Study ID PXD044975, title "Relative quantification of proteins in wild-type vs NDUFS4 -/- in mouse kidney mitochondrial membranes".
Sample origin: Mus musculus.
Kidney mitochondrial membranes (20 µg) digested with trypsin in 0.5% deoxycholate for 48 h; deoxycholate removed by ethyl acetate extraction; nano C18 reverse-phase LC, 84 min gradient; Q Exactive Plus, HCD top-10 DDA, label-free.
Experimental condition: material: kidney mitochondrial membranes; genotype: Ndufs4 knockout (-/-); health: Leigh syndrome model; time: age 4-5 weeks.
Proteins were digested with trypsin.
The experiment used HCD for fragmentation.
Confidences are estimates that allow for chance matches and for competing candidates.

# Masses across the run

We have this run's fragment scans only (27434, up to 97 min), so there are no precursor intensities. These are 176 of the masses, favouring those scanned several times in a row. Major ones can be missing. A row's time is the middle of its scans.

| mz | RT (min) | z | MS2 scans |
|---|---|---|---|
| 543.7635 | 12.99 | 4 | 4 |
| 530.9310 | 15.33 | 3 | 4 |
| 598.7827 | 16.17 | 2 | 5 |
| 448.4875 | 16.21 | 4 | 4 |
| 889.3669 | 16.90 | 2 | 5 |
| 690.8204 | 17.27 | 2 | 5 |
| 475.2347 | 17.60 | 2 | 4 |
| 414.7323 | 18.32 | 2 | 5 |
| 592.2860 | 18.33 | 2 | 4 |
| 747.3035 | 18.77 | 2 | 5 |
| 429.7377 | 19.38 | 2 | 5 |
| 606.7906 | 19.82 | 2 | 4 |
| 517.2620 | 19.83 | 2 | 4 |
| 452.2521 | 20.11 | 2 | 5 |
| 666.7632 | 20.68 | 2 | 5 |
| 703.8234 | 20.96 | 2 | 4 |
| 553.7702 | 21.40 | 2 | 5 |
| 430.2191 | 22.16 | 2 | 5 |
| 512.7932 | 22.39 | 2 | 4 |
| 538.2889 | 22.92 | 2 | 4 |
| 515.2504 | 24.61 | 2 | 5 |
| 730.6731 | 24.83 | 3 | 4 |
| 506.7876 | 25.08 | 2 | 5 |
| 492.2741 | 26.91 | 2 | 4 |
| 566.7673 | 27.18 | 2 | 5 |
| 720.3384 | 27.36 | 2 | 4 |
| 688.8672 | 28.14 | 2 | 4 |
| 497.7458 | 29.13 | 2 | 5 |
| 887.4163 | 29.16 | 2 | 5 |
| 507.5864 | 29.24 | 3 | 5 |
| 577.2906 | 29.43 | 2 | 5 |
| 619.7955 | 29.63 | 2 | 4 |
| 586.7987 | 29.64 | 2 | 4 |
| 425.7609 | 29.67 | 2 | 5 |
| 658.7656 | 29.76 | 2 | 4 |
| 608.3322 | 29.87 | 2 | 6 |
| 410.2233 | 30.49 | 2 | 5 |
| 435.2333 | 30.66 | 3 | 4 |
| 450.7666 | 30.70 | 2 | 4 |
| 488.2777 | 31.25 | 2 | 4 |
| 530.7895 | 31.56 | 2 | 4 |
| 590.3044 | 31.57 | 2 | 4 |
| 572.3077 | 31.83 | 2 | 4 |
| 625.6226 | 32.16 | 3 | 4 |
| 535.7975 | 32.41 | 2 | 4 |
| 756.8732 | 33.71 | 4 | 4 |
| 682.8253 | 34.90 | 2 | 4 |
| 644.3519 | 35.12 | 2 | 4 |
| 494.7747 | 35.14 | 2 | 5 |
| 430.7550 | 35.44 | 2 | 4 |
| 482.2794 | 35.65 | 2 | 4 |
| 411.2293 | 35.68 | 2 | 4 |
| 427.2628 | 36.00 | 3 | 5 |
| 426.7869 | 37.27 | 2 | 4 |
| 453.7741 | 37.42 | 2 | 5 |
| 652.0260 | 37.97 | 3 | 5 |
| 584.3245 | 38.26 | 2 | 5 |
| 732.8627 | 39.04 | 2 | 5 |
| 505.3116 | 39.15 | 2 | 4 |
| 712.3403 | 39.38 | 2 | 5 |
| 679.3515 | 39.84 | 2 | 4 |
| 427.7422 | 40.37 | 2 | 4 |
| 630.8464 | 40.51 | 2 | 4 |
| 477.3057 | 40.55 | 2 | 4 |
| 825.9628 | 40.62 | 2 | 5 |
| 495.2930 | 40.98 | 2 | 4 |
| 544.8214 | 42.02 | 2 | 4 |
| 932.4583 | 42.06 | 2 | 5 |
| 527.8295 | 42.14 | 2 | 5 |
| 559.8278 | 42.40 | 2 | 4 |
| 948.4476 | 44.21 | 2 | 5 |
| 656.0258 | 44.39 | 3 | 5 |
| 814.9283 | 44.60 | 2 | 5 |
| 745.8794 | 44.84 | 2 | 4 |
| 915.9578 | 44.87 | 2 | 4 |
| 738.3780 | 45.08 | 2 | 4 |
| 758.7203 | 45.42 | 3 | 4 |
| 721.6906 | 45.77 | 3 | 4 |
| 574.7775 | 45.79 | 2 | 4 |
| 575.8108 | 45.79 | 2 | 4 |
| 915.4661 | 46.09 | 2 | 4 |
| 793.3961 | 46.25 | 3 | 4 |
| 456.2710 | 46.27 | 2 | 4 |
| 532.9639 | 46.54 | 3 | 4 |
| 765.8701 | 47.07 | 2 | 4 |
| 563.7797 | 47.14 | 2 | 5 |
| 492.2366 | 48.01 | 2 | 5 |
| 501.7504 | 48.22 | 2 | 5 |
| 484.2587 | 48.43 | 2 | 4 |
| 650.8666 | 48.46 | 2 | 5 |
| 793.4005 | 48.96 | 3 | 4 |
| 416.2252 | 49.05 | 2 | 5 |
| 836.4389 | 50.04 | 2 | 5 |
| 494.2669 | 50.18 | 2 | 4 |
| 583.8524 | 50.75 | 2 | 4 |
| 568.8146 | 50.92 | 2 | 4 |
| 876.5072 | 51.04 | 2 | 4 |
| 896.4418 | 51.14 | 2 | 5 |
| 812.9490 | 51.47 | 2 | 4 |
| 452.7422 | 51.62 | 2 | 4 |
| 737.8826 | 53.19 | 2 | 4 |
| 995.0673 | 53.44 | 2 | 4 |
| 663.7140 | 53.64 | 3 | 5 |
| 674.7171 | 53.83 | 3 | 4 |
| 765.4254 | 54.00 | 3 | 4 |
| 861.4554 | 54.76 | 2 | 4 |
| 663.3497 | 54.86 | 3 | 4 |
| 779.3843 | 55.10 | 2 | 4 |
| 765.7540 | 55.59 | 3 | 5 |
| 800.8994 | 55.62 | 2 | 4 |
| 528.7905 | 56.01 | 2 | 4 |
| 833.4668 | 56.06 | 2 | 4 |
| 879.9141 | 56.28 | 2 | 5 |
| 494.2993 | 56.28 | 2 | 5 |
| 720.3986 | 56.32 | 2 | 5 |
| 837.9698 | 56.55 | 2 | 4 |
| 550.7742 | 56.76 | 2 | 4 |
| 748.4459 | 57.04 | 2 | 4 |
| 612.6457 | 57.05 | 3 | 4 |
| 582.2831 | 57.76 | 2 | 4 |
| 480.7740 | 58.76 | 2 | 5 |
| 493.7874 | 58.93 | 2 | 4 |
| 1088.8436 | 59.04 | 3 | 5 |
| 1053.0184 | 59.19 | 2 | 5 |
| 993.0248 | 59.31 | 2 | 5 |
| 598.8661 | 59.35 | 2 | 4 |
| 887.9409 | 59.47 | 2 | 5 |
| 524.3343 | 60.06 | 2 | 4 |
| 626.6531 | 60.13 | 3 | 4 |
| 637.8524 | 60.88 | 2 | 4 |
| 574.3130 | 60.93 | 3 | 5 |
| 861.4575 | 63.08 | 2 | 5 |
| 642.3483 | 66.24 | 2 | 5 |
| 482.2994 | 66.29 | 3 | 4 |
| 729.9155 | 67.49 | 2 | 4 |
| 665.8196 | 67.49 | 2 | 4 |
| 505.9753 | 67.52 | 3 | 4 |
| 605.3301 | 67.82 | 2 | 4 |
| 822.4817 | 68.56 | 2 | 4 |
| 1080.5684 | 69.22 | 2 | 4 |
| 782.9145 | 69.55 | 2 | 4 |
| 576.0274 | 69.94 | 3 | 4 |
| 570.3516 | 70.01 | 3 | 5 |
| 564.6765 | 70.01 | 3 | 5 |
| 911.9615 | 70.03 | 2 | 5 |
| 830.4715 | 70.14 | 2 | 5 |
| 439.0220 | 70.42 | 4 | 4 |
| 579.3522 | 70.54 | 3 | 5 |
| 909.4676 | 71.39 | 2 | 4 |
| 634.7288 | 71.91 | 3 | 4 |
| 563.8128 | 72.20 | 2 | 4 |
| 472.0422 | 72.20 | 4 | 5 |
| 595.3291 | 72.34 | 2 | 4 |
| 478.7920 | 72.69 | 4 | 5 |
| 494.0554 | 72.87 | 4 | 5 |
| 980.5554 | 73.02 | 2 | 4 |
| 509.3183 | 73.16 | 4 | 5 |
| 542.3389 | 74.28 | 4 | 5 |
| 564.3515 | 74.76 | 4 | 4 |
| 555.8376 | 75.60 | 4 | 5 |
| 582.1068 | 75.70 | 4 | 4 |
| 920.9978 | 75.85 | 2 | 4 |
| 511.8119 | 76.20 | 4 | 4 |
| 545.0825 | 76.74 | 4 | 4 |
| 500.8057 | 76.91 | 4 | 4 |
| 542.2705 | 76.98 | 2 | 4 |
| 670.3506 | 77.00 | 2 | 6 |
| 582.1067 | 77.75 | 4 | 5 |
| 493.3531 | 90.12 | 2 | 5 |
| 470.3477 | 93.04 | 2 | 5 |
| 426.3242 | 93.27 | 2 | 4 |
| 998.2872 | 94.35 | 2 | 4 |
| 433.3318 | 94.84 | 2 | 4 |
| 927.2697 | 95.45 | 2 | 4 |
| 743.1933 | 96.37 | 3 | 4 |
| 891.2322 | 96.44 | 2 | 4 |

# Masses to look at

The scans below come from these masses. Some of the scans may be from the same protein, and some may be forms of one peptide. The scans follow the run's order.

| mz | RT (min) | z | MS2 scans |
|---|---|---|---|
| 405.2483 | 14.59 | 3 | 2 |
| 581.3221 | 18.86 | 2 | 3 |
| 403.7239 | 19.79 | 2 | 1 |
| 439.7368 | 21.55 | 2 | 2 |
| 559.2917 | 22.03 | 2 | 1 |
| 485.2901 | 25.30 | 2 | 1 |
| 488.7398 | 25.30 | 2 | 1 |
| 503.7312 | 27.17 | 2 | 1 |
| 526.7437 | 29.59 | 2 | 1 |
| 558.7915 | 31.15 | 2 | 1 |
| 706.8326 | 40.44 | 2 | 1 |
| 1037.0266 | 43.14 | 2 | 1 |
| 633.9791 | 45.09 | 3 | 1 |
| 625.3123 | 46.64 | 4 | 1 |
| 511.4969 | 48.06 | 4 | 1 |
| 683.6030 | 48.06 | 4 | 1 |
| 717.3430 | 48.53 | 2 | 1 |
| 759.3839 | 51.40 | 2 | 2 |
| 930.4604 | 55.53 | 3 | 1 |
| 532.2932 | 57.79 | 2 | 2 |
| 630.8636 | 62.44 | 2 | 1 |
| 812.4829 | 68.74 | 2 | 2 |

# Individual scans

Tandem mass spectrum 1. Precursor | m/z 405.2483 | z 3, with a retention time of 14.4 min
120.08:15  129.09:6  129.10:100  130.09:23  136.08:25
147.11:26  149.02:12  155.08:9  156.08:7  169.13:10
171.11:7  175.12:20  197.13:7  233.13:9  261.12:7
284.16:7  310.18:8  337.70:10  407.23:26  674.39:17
Call: KSPVKPGIPYK
Confidence: high
Lower-ranked matches: none
Peak assignments:
129.10	y1-H2O
130.09	y1-NH3
136.08	imm Y
147.11	y1
284.16	internal-SPV
310.18	y2
337.70	y6^2
407.23	y3
674.39	y6

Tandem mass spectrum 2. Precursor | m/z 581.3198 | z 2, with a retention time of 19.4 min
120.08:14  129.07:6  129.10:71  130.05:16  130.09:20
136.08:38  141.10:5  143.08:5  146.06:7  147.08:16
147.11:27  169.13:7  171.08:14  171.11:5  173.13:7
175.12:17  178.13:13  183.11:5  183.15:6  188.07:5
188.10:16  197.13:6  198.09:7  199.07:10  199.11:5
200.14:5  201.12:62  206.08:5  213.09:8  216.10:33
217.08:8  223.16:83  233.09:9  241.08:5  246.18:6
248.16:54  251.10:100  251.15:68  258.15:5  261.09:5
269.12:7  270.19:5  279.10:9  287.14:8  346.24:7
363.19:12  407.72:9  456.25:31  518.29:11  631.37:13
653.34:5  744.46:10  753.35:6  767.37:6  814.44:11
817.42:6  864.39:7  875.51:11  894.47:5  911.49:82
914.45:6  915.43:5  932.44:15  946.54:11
Call: NTAMLLGDAKK
Confidence: very high
Lower-ranked matches: none
Peak assignments:
129.10	y1-H2O
130.09	y1-NH3
147.11	y1
188.10	a2
198.09	b2-H2O
199.07	b2-NH3
216.10	b2
269.12	b3-H2O
287.14	b3
346.24	y3
518.29	y5
631.37	y6
744.46	y7
875.51	y8
946.54	y9

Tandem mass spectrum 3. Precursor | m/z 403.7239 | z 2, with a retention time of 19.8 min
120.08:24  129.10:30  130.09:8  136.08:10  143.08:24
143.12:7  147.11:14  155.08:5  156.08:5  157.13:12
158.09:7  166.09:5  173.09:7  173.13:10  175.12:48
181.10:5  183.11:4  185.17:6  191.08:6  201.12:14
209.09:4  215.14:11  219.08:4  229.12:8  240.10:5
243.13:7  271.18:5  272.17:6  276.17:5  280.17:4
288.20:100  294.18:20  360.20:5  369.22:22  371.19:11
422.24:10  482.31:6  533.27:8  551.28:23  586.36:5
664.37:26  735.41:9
Call: AALEQFK
Confidence: very high
Lower-ranked matches: none
Peak assignments:
120.08	imm F
129.10	y1-H2O
130.09	y1-NH3
143.08	b2
147.11	y1
276.17	y2-H2O
294.18	y2
371.19	internal-LEQ
422.24	y3
533.27	y4-H2O
551.28	y4
664.37	y5
735.41	y6

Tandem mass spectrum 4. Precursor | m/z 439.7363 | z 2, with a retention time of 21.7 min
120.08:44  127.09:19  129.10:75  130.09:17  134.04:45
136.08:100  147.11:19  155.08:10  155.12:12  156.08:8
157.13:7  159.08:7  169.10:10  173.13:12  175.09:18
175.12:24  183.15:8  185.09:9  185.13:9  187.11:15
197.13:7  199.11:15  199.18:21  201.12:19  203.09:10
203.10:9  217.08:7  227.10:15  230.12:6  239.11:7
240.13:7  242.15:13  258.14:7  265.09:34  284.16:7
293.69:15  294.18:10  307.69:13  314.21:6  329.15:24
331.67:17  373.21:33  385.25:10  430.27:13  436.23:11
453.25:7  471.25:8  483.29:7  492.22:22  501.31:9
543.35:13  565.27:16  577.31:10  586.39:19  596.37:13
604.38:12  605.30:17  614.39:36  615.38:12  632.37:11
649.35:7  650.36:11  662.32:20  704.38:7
Call: KTTVLAMD
Confidence: moderate
Lower-ranked matches: none
Peak assignments:
134.04	y1
265.09	y2
430.27	b4
543.35	b5
586.39	a6
596.37	b6-H2O
614.39	b6

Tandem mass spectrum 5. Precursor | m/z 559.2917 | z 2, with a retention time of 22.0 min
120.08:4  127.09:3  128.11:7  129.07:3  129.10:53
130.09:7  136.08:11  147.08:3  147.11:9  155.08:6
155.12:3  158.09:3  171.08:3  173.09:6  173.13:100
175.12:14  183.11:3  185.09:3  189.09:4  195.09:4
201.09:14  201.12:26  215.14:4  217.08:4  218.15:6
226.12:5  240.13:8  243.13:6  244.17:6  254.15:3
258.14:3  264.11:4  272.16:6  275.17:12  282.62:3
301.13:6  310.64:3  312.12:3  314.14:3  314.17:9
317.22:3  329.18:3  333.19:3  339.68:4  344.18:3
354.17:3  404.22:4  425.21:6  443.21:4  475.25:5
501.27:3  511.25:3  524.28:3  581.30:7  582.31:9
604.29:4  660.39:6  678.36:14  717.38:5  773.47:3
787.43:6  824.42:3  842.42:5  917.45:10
Call: TVAELEAEKAG
Confidence: very high
Lower-ranked matches: none
Peak assignments:
129.07	y2-H2O
147.08	y2
173.13	a2
183.11	b2-H2O
201.12	b2
244.17	a3
254.15	b3-H2O
258.14	y3-NH3
272.16	b3
275.17	y3
314.17	internal-AEL
329.18	internal-AEK
404.22	y4
443.21	internal-AELE
475.25	y5
604.29	y6
717.38	y7
917.45	y9

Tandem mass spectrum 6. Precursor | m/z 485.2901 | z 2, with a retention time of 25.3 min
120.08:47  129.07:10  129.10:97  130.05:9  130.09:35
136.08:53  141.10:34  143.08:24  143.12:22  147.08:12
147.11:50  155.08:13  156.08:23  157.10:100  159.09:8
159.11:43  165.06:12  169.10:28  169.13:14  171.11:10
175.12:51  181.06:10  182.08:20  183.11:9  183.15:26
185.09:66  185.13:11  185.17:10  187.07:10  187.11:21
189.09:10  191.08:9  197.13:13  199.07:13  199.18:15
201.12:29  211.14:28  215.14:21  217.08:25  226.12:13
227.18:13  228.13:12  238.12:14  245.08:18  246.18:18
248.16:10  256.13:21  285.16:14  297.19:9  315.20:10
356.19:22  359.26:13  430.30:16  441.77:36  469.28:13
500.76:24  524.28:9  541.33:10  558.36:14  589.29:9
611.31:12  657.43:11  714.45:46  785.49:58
Call: SPAGVQALVK
Confidence: very high
Lower-ranked matches: none
Peak assignments:
129.10	y1-H2O
130.09	y1-NH3
147.11	y1
157.10	a2
185.09	b2
226.12	internal-PAG
228.13	a3
238.12	b3-H2O
246.18	y2
256.13	b3
285.16	internal-GVQ
356.19	internal-AGVQ
359.26	y3
430.30	y4
441.77	y9^2
524.28	internal-PAGVQA
541.33	y5-NH3
558.36	y5
611.31	b7
657.43	y6
714.45	y7
785.49	y8

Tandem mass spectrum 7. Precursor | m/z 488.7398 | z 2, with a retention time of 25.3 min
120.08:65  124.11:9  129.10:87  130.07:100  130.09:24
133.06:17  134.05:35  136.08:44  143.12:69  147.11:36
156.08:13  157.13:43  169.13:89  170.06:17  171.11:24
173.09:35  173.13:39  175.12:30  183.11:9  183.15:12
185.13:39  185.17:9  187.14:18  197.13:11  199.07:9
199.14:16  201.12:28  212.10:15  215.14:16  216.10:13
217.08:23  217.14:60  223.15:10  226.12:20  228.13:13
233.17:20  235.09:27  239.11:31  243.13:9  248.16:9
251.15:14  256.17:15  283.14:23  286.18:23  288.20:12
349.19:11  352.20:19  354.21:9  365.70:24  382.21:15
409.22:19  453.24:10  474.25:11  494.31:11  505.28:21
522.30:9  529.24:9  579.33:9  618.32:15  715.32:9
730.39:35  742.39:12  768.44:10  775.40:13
Call: GITHIGYTD
Confidence: high
Lower-ranked matches: none
Peak assignments:
134.05	y1
136.08	imm Y
143.12	a2
171.11	b2
217.08	y2-H2O
235.09	y2
409.22	b4
494.31	a5
522.30	b5
579.33	b6
742.39	b7

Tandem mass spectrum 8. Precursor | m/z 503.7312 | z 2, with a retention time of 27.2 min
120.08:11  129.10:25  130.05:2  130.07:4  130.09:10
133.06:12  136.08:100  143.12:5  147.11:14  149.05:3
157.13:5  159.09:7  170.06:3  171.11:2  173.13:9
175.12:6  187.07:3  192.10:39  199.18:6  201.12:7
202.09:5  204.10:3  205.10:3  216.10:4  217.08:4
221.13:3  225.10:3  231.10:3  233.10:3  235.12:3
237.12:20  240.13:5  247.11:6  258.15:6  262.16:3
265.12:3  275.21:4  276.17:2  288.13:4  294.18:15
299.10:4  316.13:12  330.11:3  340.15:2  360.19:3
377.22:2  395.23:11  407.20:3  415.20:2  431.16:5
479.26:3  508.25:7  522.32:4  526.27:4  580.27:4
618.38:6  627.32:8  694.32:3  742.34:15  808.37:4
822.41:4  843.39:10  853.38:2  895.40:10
Call: YTDTMTFK
Confidence: very high
Lower-ranked matches: none
Peak assignments:
120.08	imm F
129.10	y1-H2O
130.09	y1-NH3
136.08	imm Y
147.11	y1
205.10	internal-TM-CO
217.08	internal-TD
233.10	internal-TM
237.12	a2
247.11	b2-H2O
265.12	b2
276.17	y2-H2O
294.18	y2
377.22	y3-H2O
395.23	y3
526.27	y4
627.32	y5
742.34	y6
843.39	y7

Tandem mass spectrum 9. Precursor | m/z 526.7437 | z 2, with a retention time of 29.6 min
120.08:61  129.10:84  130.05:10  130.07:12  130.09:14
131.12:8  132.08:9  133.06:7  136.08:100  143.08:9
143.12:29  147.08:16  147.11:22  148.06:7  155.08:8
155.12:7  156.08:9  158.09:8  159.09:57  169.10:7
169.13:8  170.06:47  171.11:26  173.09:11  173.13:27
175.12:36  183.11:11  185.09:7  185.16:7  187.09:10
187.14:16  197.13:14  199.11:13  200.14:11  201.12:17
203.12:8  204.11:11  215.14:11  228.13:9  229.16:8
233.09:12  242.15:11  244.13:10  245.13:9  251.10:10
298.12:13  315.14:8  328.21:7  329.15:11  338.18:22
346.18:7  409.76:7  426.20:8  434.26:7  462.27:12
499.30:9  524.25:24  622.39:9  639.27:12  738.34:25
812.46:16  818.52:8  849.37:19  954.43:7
Call: WQVDGEYR
Confidence: very high
Lower-ranked matches: none
Peak assignments:
136.08	imm Y
158.09	y1-NH3
159.09	imm W
175.12	y1
298.12	b2-NH3
315.14	b2
338.18	y2
524.25	y4
639.27	y5
738.34	y6
849.37	y7-NH3

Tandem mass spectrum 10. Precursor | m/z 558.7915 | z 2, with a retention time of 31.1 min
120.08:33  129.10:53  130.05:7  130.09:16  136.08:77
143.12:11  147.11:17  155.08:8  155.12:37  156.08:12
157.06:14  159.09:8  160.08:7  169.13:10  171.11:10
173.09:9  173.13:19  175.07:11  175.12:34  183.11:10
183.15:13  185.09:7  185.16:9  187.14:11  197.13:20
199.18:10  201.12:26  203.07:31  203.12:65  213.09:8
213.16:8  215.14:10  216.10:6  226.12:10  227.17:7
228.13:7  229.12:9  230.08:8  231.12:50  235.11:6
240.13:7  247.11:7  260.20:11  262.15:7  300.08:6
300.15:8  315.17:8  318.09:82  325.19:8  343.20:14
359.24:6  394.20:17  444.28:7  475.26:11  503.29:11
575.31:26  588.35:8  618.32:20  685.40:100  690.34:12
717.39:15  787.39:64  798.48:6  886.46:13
Call: VMVPDSEALR
Confidence: very high
Lower-ranked matches: none
Peak assignments:
175.12	y1
203.12	a2
231.12	b2
359.24	y3
394.20	y7^2
575.31	y5
690.34	y6
787.39	y7
886.46	y8

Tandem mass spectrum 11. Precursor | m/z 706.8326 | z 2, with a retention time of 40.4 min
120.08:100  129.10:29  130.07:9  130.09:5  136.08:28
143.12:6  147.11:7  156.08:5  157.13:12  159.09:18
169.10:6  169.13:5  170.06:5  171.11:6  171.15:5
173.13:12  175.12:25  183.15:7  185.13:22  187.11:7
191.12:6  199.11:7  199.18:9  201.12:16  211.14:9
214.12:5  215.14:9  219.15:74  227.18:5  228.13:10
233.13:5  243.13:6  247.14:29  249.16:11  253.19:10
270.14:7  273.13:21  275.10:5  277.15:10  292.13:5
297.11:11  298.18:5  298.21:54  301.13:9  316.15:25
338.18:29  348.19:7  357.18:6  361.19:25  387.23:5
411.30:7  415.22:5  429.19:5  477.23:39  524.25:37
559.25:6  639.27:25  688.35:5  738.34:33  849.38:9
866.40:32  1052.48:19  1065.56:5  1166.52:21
Relative to scan 9, this peptide measures about 360.18 Da heavier. Shared peaks include that scan's y1, y2, y4, y5 and y6.
Call: FVNWQVDGEYR
Confidence: very high
Lower-ranked matches: none
Peak assignments:
120.08	imm F
136.08	imm Y
159.09	imm W
175.12	y1
214.12	internal-VN
219.15	a2
228.13	internal-QV
247.14	b2
273.13	internal-NW-CO
301.13	internal-NW
338.18	y2
361.19	b3
429.19	internal-NWQ
524.25	y4
639.27	y5
738.34	y6
849.38	y7-NH3
866.40	y7
1052.48	y8
1166.52	y9

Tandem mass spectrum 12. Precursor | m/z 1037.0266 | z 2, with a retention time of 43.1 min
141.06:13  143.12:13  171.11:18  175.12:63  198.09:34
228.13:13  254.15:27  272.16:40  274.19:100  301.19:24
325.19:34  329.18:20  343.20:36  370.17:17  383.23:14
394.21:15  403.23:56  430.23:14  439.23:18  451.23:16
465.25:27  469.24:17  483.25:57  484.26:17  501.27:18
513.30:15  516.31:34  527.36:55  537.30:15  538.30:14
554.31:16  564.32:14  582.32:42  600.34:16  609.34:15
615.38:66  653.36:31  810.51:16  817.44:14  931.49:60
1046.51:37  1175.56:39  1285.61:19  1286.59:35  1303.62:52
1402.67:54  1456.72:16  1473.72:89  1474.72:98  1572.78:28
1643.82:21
Call: GTGLTAVAVQEDNSDVIEVR
Confidence: very high
Lower-ranked matches: none
Peak assignments:
141.06	b2-H2O
143.12	internal-GL-CO
171.11	internal-GL
175.12	y1
198.09	b3-H2O
228.13	internal-VQ
254.15	internal-TGL-H2O
272.16	internal-TGL
274.19	y2
301.19	a4
329.18	b4
343.20	internal-GLTA
403.23	y3
430.23	b5
483.25	b6-H2O
501.27	b6
516.31	y4
582.32	b7-H2O
600.34	b7
615.38	y5
653.36	b8-H2O
817.44	y7
931.49	y8
1046.51	y9
1175.56	y10
1285.61	y11-H2O
1286.59	y11-NH3
1303.62	y11
1402.67	y12
1473.72	y13
1474.72	y13 13C
1572.78	y14
1643.82	y15

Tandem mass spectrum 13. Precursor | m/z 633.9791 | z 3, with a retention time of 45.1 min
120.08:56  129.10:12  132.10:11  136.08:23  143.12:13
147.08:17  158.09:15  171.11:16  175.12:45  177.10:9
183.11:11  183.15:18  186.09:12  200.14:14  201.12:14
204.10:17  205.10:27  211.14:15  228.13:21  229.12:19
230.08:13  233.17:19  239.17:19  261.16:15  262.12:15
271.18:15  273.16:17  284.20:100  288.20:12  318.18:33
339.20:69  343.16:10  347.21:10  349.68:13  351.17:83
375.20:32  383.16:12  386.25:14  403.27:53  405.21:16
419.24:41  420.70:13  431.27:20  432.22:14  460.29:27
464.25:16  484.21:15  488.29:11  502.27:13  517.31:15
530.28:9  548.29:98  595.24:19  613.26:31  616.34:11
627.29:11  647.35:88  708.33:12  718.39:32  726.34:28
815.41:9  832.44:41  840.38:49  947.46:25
Call: SGTHTEINLDNAVEMIR
Confidence: very high
Lower-ranked matches: none
Peak assignments:
158.09	y1-NH3
175.12	y1
271.18	y2-NH3
288.20	y2
343.16	internal-NLD
383.16	b4
419.24	y3
420.70	b8^2
484.21	b5
530.28	y4-H2O
548.29	y4
595.24	b6-H2O
613.26	b6
627.29	b12^2
647.35	y5
708.33	b7-H2O
718.39	y6
726.34	b7
815.41	y7-NH3
832.44	y7
840.38	b8
947.46	y8

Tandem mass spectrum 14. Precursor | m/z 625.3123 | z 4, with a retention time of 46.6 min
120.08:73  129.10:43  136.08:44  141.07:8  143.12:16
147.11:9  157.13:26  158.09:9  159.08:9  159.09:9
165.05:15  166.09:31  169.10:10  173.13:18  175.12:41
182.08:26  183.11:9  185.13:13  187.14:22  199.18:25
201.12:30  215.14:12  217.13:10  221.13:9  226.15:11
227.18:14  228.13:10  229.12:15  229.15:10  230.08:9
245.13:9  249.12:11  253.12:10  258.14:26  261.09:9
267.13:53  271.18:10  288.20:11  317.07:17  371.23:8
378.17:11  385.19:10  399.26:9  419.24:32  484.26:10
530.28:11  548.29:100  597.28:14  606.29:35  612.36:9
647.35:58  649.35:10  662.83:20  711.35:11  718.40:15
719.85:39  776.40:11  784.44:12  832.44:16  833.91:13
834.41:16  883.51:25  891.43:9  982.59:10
Compared with scan 13, this peptide measures about 598.30 Da heavier. Recurring here: that scan's y1, y2, y3, y4, y5, y6 and y7. Moved by the same mass, divided by the ion's charge: scan 13's b8^2 to 719.85 (b13^2 here).
Call: KPMEISGTHTEINLDNAVEMIR
Confidence: very high
Lower-ranked matches: none
Peak assignments:
158.09	y1-NH3
175.12	y1
226.15	b2
258.14	internal-ISG
271.18	y2-NH3
288.20	y2
419.24	y3
530.28	y4-H2O
548.29	y4
597.28	b11-H2O^2
606.29	b11^2
647.35	y5
662.83	b12^2
711.35	b13-NH3^2
718.40	y6
719.85	b13^2
776.40	b14^2
832.44	y7
833.91	b15^2
834.41	b15^2 13C

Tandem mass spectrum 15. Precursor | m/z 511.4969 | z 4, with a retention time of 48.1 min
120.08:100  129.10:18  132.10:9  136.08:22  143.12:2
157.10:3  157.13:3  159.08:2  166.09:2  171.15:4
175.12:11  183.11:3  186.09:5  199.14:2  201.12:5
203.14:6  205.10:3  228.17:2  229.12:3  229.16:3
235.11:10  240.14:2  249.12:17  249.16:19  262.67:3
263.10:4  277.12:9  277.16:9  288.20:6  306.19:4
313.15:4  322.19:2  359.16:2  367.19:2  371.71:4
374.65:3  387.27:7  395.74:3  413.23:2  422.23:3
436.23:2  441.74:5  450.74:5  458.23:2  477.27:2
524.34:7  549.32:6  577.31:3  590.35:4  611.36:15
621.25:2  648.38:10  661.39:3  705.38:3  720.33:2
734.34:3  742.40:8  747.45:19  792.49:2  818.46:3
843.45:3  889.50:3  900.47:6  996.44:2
Call: FEVKDDFDFGTMSHVIR
Confidence: very high
Lower-ranked matches: none
Peak assignments:
120.08	imm F
159.08	internal-GT
175.12	y1
201.12	internal-EV-CO
205.10	internal-FG
228.17	internal-VK
229.12	internal-EV
249.12	a2
262.67	y4^2
263.10	internal-DF
277.12	b2
288.20	y2
306.19	y5^2
359.16	b6-NH3^2
371.71	y6^2
387.27	y3
413.23	y7-H2O^2
422.23	y7^2
441.74	y8-H2O^2
450.74	y8^2
458.23	internal-VKDD
524.34	y4
611.36	y5
734.34	b6
742.40	y6
843.45	y7
900.47	y8
996.44	b8

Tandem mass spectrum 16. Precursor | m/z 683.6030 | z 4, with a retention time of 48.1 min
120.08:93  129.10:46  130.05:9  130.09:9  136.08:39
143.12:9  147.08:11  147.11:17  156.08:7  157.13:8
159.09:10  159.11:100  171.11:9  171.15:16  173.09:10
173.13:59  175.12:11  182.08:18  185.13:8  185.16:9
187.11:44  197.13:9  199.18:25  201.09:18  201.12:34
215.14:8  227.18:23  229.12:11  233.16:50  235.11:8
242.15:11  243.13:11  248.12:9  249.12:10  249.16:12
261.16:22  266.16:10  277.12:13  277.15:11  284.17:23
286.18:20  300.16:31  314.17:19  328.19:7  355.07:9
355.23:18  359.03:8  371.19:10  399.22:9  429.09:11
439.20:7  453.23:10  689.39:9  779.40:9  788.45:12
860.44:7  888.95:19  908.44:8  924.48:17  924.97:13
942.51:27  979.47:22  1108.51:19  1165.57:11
Call: SVVVDLAAEAGGNFETTKPGELYVHK
Confidence: high
Lower-ranked matches: none
Peak assignments:
120.08	imm F
129.10	y1-H2O
130.09	y1-NH3
136.08	imm Y
147.11	y1
159.11	a2
187.11	b2
266.16	y2-H2O
284.17	y2
286.18	b3
300.16	internal-DLA
314.17	internal-VVD
328.19	internal-VDL
371.19	internal-DLAA
399.22	internal-VDLA
860.44	y15^2
888.95	y16^2
924.48	y17^2
942.51	y8

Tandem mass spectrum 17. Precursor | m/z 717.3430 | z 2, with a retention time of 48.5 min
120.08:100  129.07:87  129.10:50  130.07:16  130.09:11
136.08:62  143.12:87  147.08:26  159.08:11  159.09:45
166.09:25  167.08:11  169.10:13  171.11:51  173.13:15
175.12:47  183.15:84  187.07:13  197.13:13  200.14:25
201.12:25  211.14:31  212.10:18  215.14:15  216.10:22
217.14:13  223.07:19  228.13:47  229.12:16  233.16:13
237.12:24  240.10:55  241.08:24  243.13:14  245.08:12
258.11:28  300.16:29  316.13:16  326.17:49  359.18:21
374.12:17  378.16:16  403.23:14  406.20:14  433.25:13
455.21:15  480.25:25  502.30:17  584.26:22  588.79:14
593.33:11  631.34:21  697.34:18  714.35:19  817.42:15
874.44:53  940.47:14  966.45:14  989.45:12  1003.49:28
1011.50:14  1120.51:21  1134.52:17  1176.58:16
Call: GLEMEGWEVVER
Confidence: very high
Lower-ranked matches: none
Peak assignments:
143.12	a2
159.09	imm W
171.11	b2
175.12	y1
300.16	b3
403.23	y3
502.30	y4
631.34	y5
817.42	y6
874.44	y7
1003.49	y8
1134.52	y9

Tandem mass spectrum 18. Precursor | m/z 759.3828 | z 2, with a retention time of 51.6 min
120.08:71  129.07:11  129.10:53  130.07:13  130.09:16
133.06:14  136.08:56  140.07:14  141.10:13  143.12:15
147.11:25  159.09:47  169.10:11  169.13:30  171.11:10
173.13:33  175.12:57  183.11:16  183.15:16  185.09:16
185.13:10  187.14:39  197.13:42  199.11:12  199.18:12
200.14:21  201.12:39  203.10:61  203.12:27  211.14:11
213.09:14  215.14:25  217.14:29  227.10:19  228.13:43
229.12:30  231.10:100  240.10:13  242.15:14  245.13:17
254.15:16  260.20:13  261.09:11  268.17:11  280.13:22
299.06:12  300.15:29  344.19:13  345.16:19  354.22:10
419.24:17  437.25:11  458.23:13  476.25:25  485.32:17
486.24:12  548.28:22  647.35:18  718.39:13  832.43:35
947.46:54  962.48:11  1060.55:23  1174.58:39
Against scan 13, this peptide measures about 382.16 Da lighter. Shared peaks include scan 13's y1, y3, y4, y5, y6, y7 and y8. Shifted by that mass: that scan's b6 to 231.10 (b2 here).
Call: TEINLDNAVEMIR
Confidence: very high
Lower-ranked matches: none
Peak assignments:
175.12	y1
203.10	a2
213.09	b2-H2O
231.10	b2
300.15	internal-AVE
419.24	y3
548.28	y4
647.35	y5
718.39	y6
832.43	y7
947.46	y8
1060.55	y9
1174.58	y10

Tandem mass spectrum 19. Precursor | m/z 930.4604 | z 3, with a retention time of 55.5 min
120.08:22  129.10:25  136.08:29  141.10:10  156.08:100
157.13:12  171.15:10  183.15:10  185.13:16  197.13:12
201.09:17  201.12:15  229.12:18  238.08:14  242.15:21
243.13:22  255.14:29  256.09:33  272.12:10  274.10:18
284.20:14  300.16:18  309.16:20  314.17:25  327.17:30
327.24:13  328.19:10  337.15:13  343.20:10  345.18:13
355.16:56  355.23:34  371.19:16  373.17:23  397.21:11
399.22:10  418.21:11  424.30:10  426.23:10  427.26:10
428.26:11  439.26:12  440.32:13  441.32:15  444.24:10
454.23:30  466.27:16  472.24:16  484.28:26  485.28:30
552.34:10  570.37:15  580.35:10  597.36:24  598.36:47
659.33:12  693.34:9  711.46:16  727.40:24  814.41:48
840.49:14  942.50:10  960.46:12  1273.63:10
Call: EGSVVVDLAAEAGGNFETTKPGELYVH
Confidence: high
Lower-ranked matches: none
Peak assignments:
120.08	imm F
136.08	imm Y
156.08	y1
255.14	y2
256.09	b3-H2O
272.12	internal-AAE
274.10	b3
300.16	internal-DLA
314.17	internal-VVD
328.19	internal-VDL
343.20	internal-GSVV
345.18	a4
355.16	b4-H2O
371.19	internal-DLAA
373.17	b4
397.21	internal-PGEL
399.22	internal-VDLA
418.21	y3
427.26	internal-VVDL
444.24	a5
454.23	b5-H2O
472.24	b5
659.33	internal-PGELYV
814.41	y7
942.50	y8
960.46	y18^2
1273.63	y11

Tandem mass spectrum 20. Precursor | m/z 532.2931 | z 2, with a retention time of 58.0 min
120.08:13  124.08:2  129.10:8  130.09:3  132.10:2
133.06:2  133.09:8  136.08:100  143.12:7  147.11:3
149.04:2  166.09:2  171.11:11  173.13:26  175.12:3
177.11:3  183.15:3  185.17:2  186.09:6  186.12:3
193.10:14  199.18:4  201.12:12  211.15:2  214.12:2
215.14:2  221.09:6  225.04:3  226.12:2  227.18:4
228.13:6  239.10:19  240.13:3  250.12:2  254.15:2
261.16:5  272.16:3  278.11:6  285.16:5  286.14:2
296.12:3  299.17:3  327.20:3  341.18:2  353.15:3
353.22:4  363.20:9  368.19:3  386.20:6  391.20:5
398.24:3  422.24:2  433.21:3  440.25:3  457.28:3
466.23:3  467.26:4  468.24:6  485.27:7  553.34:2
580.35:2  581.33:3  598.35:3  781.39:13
Call: SLANVILGGYG
Confidence: very high
Lower-ranked matches: none
Peak assignments:
136.08	imm Y
143.12	internal-LG-CO
171.11	internal-LG
173.13	a2
186.09	internal-AN
186.12	internal-NV-CO
199.18	internal-IL-CO
201.12	b2
214.12	internal-NV
227.18	internal-IL
228.13	internal-LGG
239.10	y2
254.15	b3-H2O
272.16	b3
278.11	y3-H2O
285.16	internal-ANV
296.12	y3
299.17	internal-LAN
327.20	internal-NVI
353.15	y4
368.19	b4-H2O
386.20	b4
391.20	internal-LGGY
398.24	internal-LANV
457.28	a5
466.23	y5
467.26	b5-H2O
468.24	b5-NH3
485.27	b5
580.35	b6-H2O
581.33	b6-NH3
598.35	b6

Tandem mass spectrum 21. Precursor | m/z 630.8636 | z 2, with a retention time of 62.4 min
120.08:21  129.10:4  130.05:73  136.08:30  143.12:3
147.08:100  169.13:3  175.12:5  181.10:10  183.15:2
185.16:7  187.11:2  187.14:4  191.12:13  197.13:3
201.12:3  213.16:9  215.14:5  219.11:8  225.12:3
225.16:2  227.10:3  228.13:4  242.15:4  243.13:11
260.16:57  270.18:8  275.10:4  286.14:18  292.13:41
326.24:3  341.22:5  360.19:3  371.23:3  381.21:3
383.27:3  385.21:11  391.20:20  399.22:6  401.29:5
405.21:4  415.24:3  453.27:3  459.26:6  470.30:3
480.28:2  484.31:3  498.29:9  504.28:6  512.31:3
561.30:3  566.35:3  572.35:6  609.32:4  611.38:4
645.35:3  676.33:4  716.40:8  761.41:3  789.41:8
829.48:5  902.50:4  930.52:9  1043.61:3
Call: YQVLLDGLVLQ
Confidence: very high
Lower-ranked matches: none
Peak assignments:
130.05	y1-NH3
136.08	imm Y
147.08	y1
185.16	internal-VL-CO
213.16	internal-VL
228.13	internal-QV
242.15	y2-H2O
243.13	y2-NH3
260.16	y2
270.18	internal-GLV
275.10	b2-NH3
286.14	internal-LDG
292.13	b2
326.24	internal-VLL
341.22	y3-H2O
383.27	internal-GLVL
385.21	internal-DGLV
391.20	b3
399.22	internal-LLDG
504.28	b4
512.31	y5-NH3
761.41	a7
789.41	b7
902.50	b8

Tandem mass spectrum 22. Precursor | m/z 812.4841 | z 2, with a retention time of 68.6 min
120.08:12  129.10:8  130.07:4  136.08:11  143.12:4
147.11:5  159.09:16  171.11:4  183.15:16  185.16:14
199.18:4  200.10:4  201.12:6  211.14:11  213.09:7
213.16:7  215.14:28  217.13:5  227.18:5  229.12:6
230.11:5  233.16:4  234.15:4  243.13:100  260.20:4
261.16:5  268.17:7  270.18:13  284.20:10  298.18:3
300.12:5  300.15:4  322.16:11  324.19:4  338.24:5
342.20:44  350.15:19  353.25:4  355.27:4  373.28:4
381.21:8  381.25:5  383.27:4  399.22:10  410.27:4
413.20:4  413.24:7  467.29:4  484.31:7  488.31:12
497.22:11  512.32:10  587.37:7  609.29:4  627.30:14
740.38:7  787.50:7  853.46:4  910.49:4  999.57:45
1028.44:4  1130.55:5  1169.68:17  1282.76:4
Call: LEVIGLPDSIVDILK
Confidence: very high
Lower-ranked matches: none
Peak assignments:
129.10	y1-H2O
143.12	internal-IG-CO
147.11	y1
171.11	internal-IG
183.15	internal-LP-CO
185.16	internal-VI-CO
199.18	internal-IL-CO
201.12	internal-SI
211.14	internal-LP
213.09	internal-PD
213.16	internal-VI
215.14	a2
227.18	internal-IL
229.12	internal-EV
243.13	b2
260.20	y2
268.17	internal-GLP
270.18	internal-VIG
284.20	internal-IGL
300.12	internal-PDS
324.19	b3-H2O
342.20	b3
355.27	y3-H2O
373.28	y3
383.27	internal-VIGL
399.22	internal-EVIG
488.31	y4
587.37	y5
627.30	internal-PDSIVD
787.50	y7
999.57	y9
1169.68	y11
1282.76	y12

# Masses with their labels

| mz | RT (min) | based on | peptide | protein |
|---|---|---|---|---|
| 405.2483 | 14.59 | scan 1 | KSPVKPGIPYK | Nnt |
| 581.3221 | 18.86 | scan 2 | NTAMLLGDAKK | Nnt |
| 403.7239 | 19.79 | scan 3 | AALEQFK | Nnt |
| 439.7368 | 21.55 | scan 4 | KTTVLAMD (uncertain) | Nnt, if the peptide is right |
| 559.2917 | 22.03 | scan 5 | TVAELEAEKAG | Nnt |
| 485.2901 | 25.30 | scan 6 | SPAGVQALVK | Nnt |
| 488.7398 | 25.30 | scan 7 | GITHIGYTD | Nnt |
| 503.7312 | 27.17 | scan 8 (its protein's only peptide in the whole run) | YTDTMTFK | Ugt1a9 (rests on one peptide) |
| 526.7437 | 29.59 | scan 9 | WQVDGEYR | Tomm40 |
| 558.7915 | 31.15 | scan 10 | VMVPDSEALR | Dnajc11 |
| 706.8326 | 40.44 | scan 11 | FVNWQVDGEYR | Tomm40 |
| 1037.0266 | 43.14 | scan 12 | GTGLTAVAVQEDNSDVIEVR | Susd2 |
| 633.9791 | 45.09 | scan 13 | SGTHTEINLDNAVEMIR | Nnt |
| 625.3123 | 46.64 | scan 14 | KPMEISGTHTEINLDNAVEMIR | Nnt |
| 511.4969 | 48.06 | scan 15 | FEVKDDFDFGTMSHVIR | Nnt |
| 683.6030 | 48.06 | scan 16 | SVVVDLAAEAGGNFETTKPGELYVHK | Nnt |
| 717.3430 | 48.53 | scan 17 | GLEMEGWEVVER | Dnajc11 |
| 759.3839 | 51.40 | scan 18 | TEINLDNAVEMIR | Nnt |
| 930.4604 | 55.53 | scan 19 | EGSVVVDLAAEAGGNFETTKPGELYVH | Nnt |
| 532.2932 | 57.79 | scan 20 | SLANVILGGYG | Nnt |
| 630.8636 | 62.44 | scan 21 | YQVLLDGLVLQ | Atp6v1e1 |
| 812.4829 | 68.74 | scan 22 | LEVIGLPDSIVDILK | Fam210a |

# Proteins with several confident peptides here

- Scans 1, 2, 3, 5, 6, 7, 13, 14, 15, 16, 18, 19 and 20: 13 peptides of NAD(P) transhydrogenase, mitochondrial (Nnt, Q61941). These scans cover residues 45-55, 75-84, 261-267, 339-375, 408-424, 454-464, 883-893, 901-922 and 1061-1071 of its 1086 residues. Scan 4 may belong here too.
- Scans 9 and 11: 2 peptides of Mitochondrial import receptor subunit TOM40 homolog (Tomm40, Q9QYA2). These scans cover residues 185-195 of its 361 residues.
- Scans 10 and 17: 2 peptides of DnaJ homolog subfamily C member 11 (Dnajc11, Q5U458). These scans cover residues 85-96 and 538-547 of its 559 residues.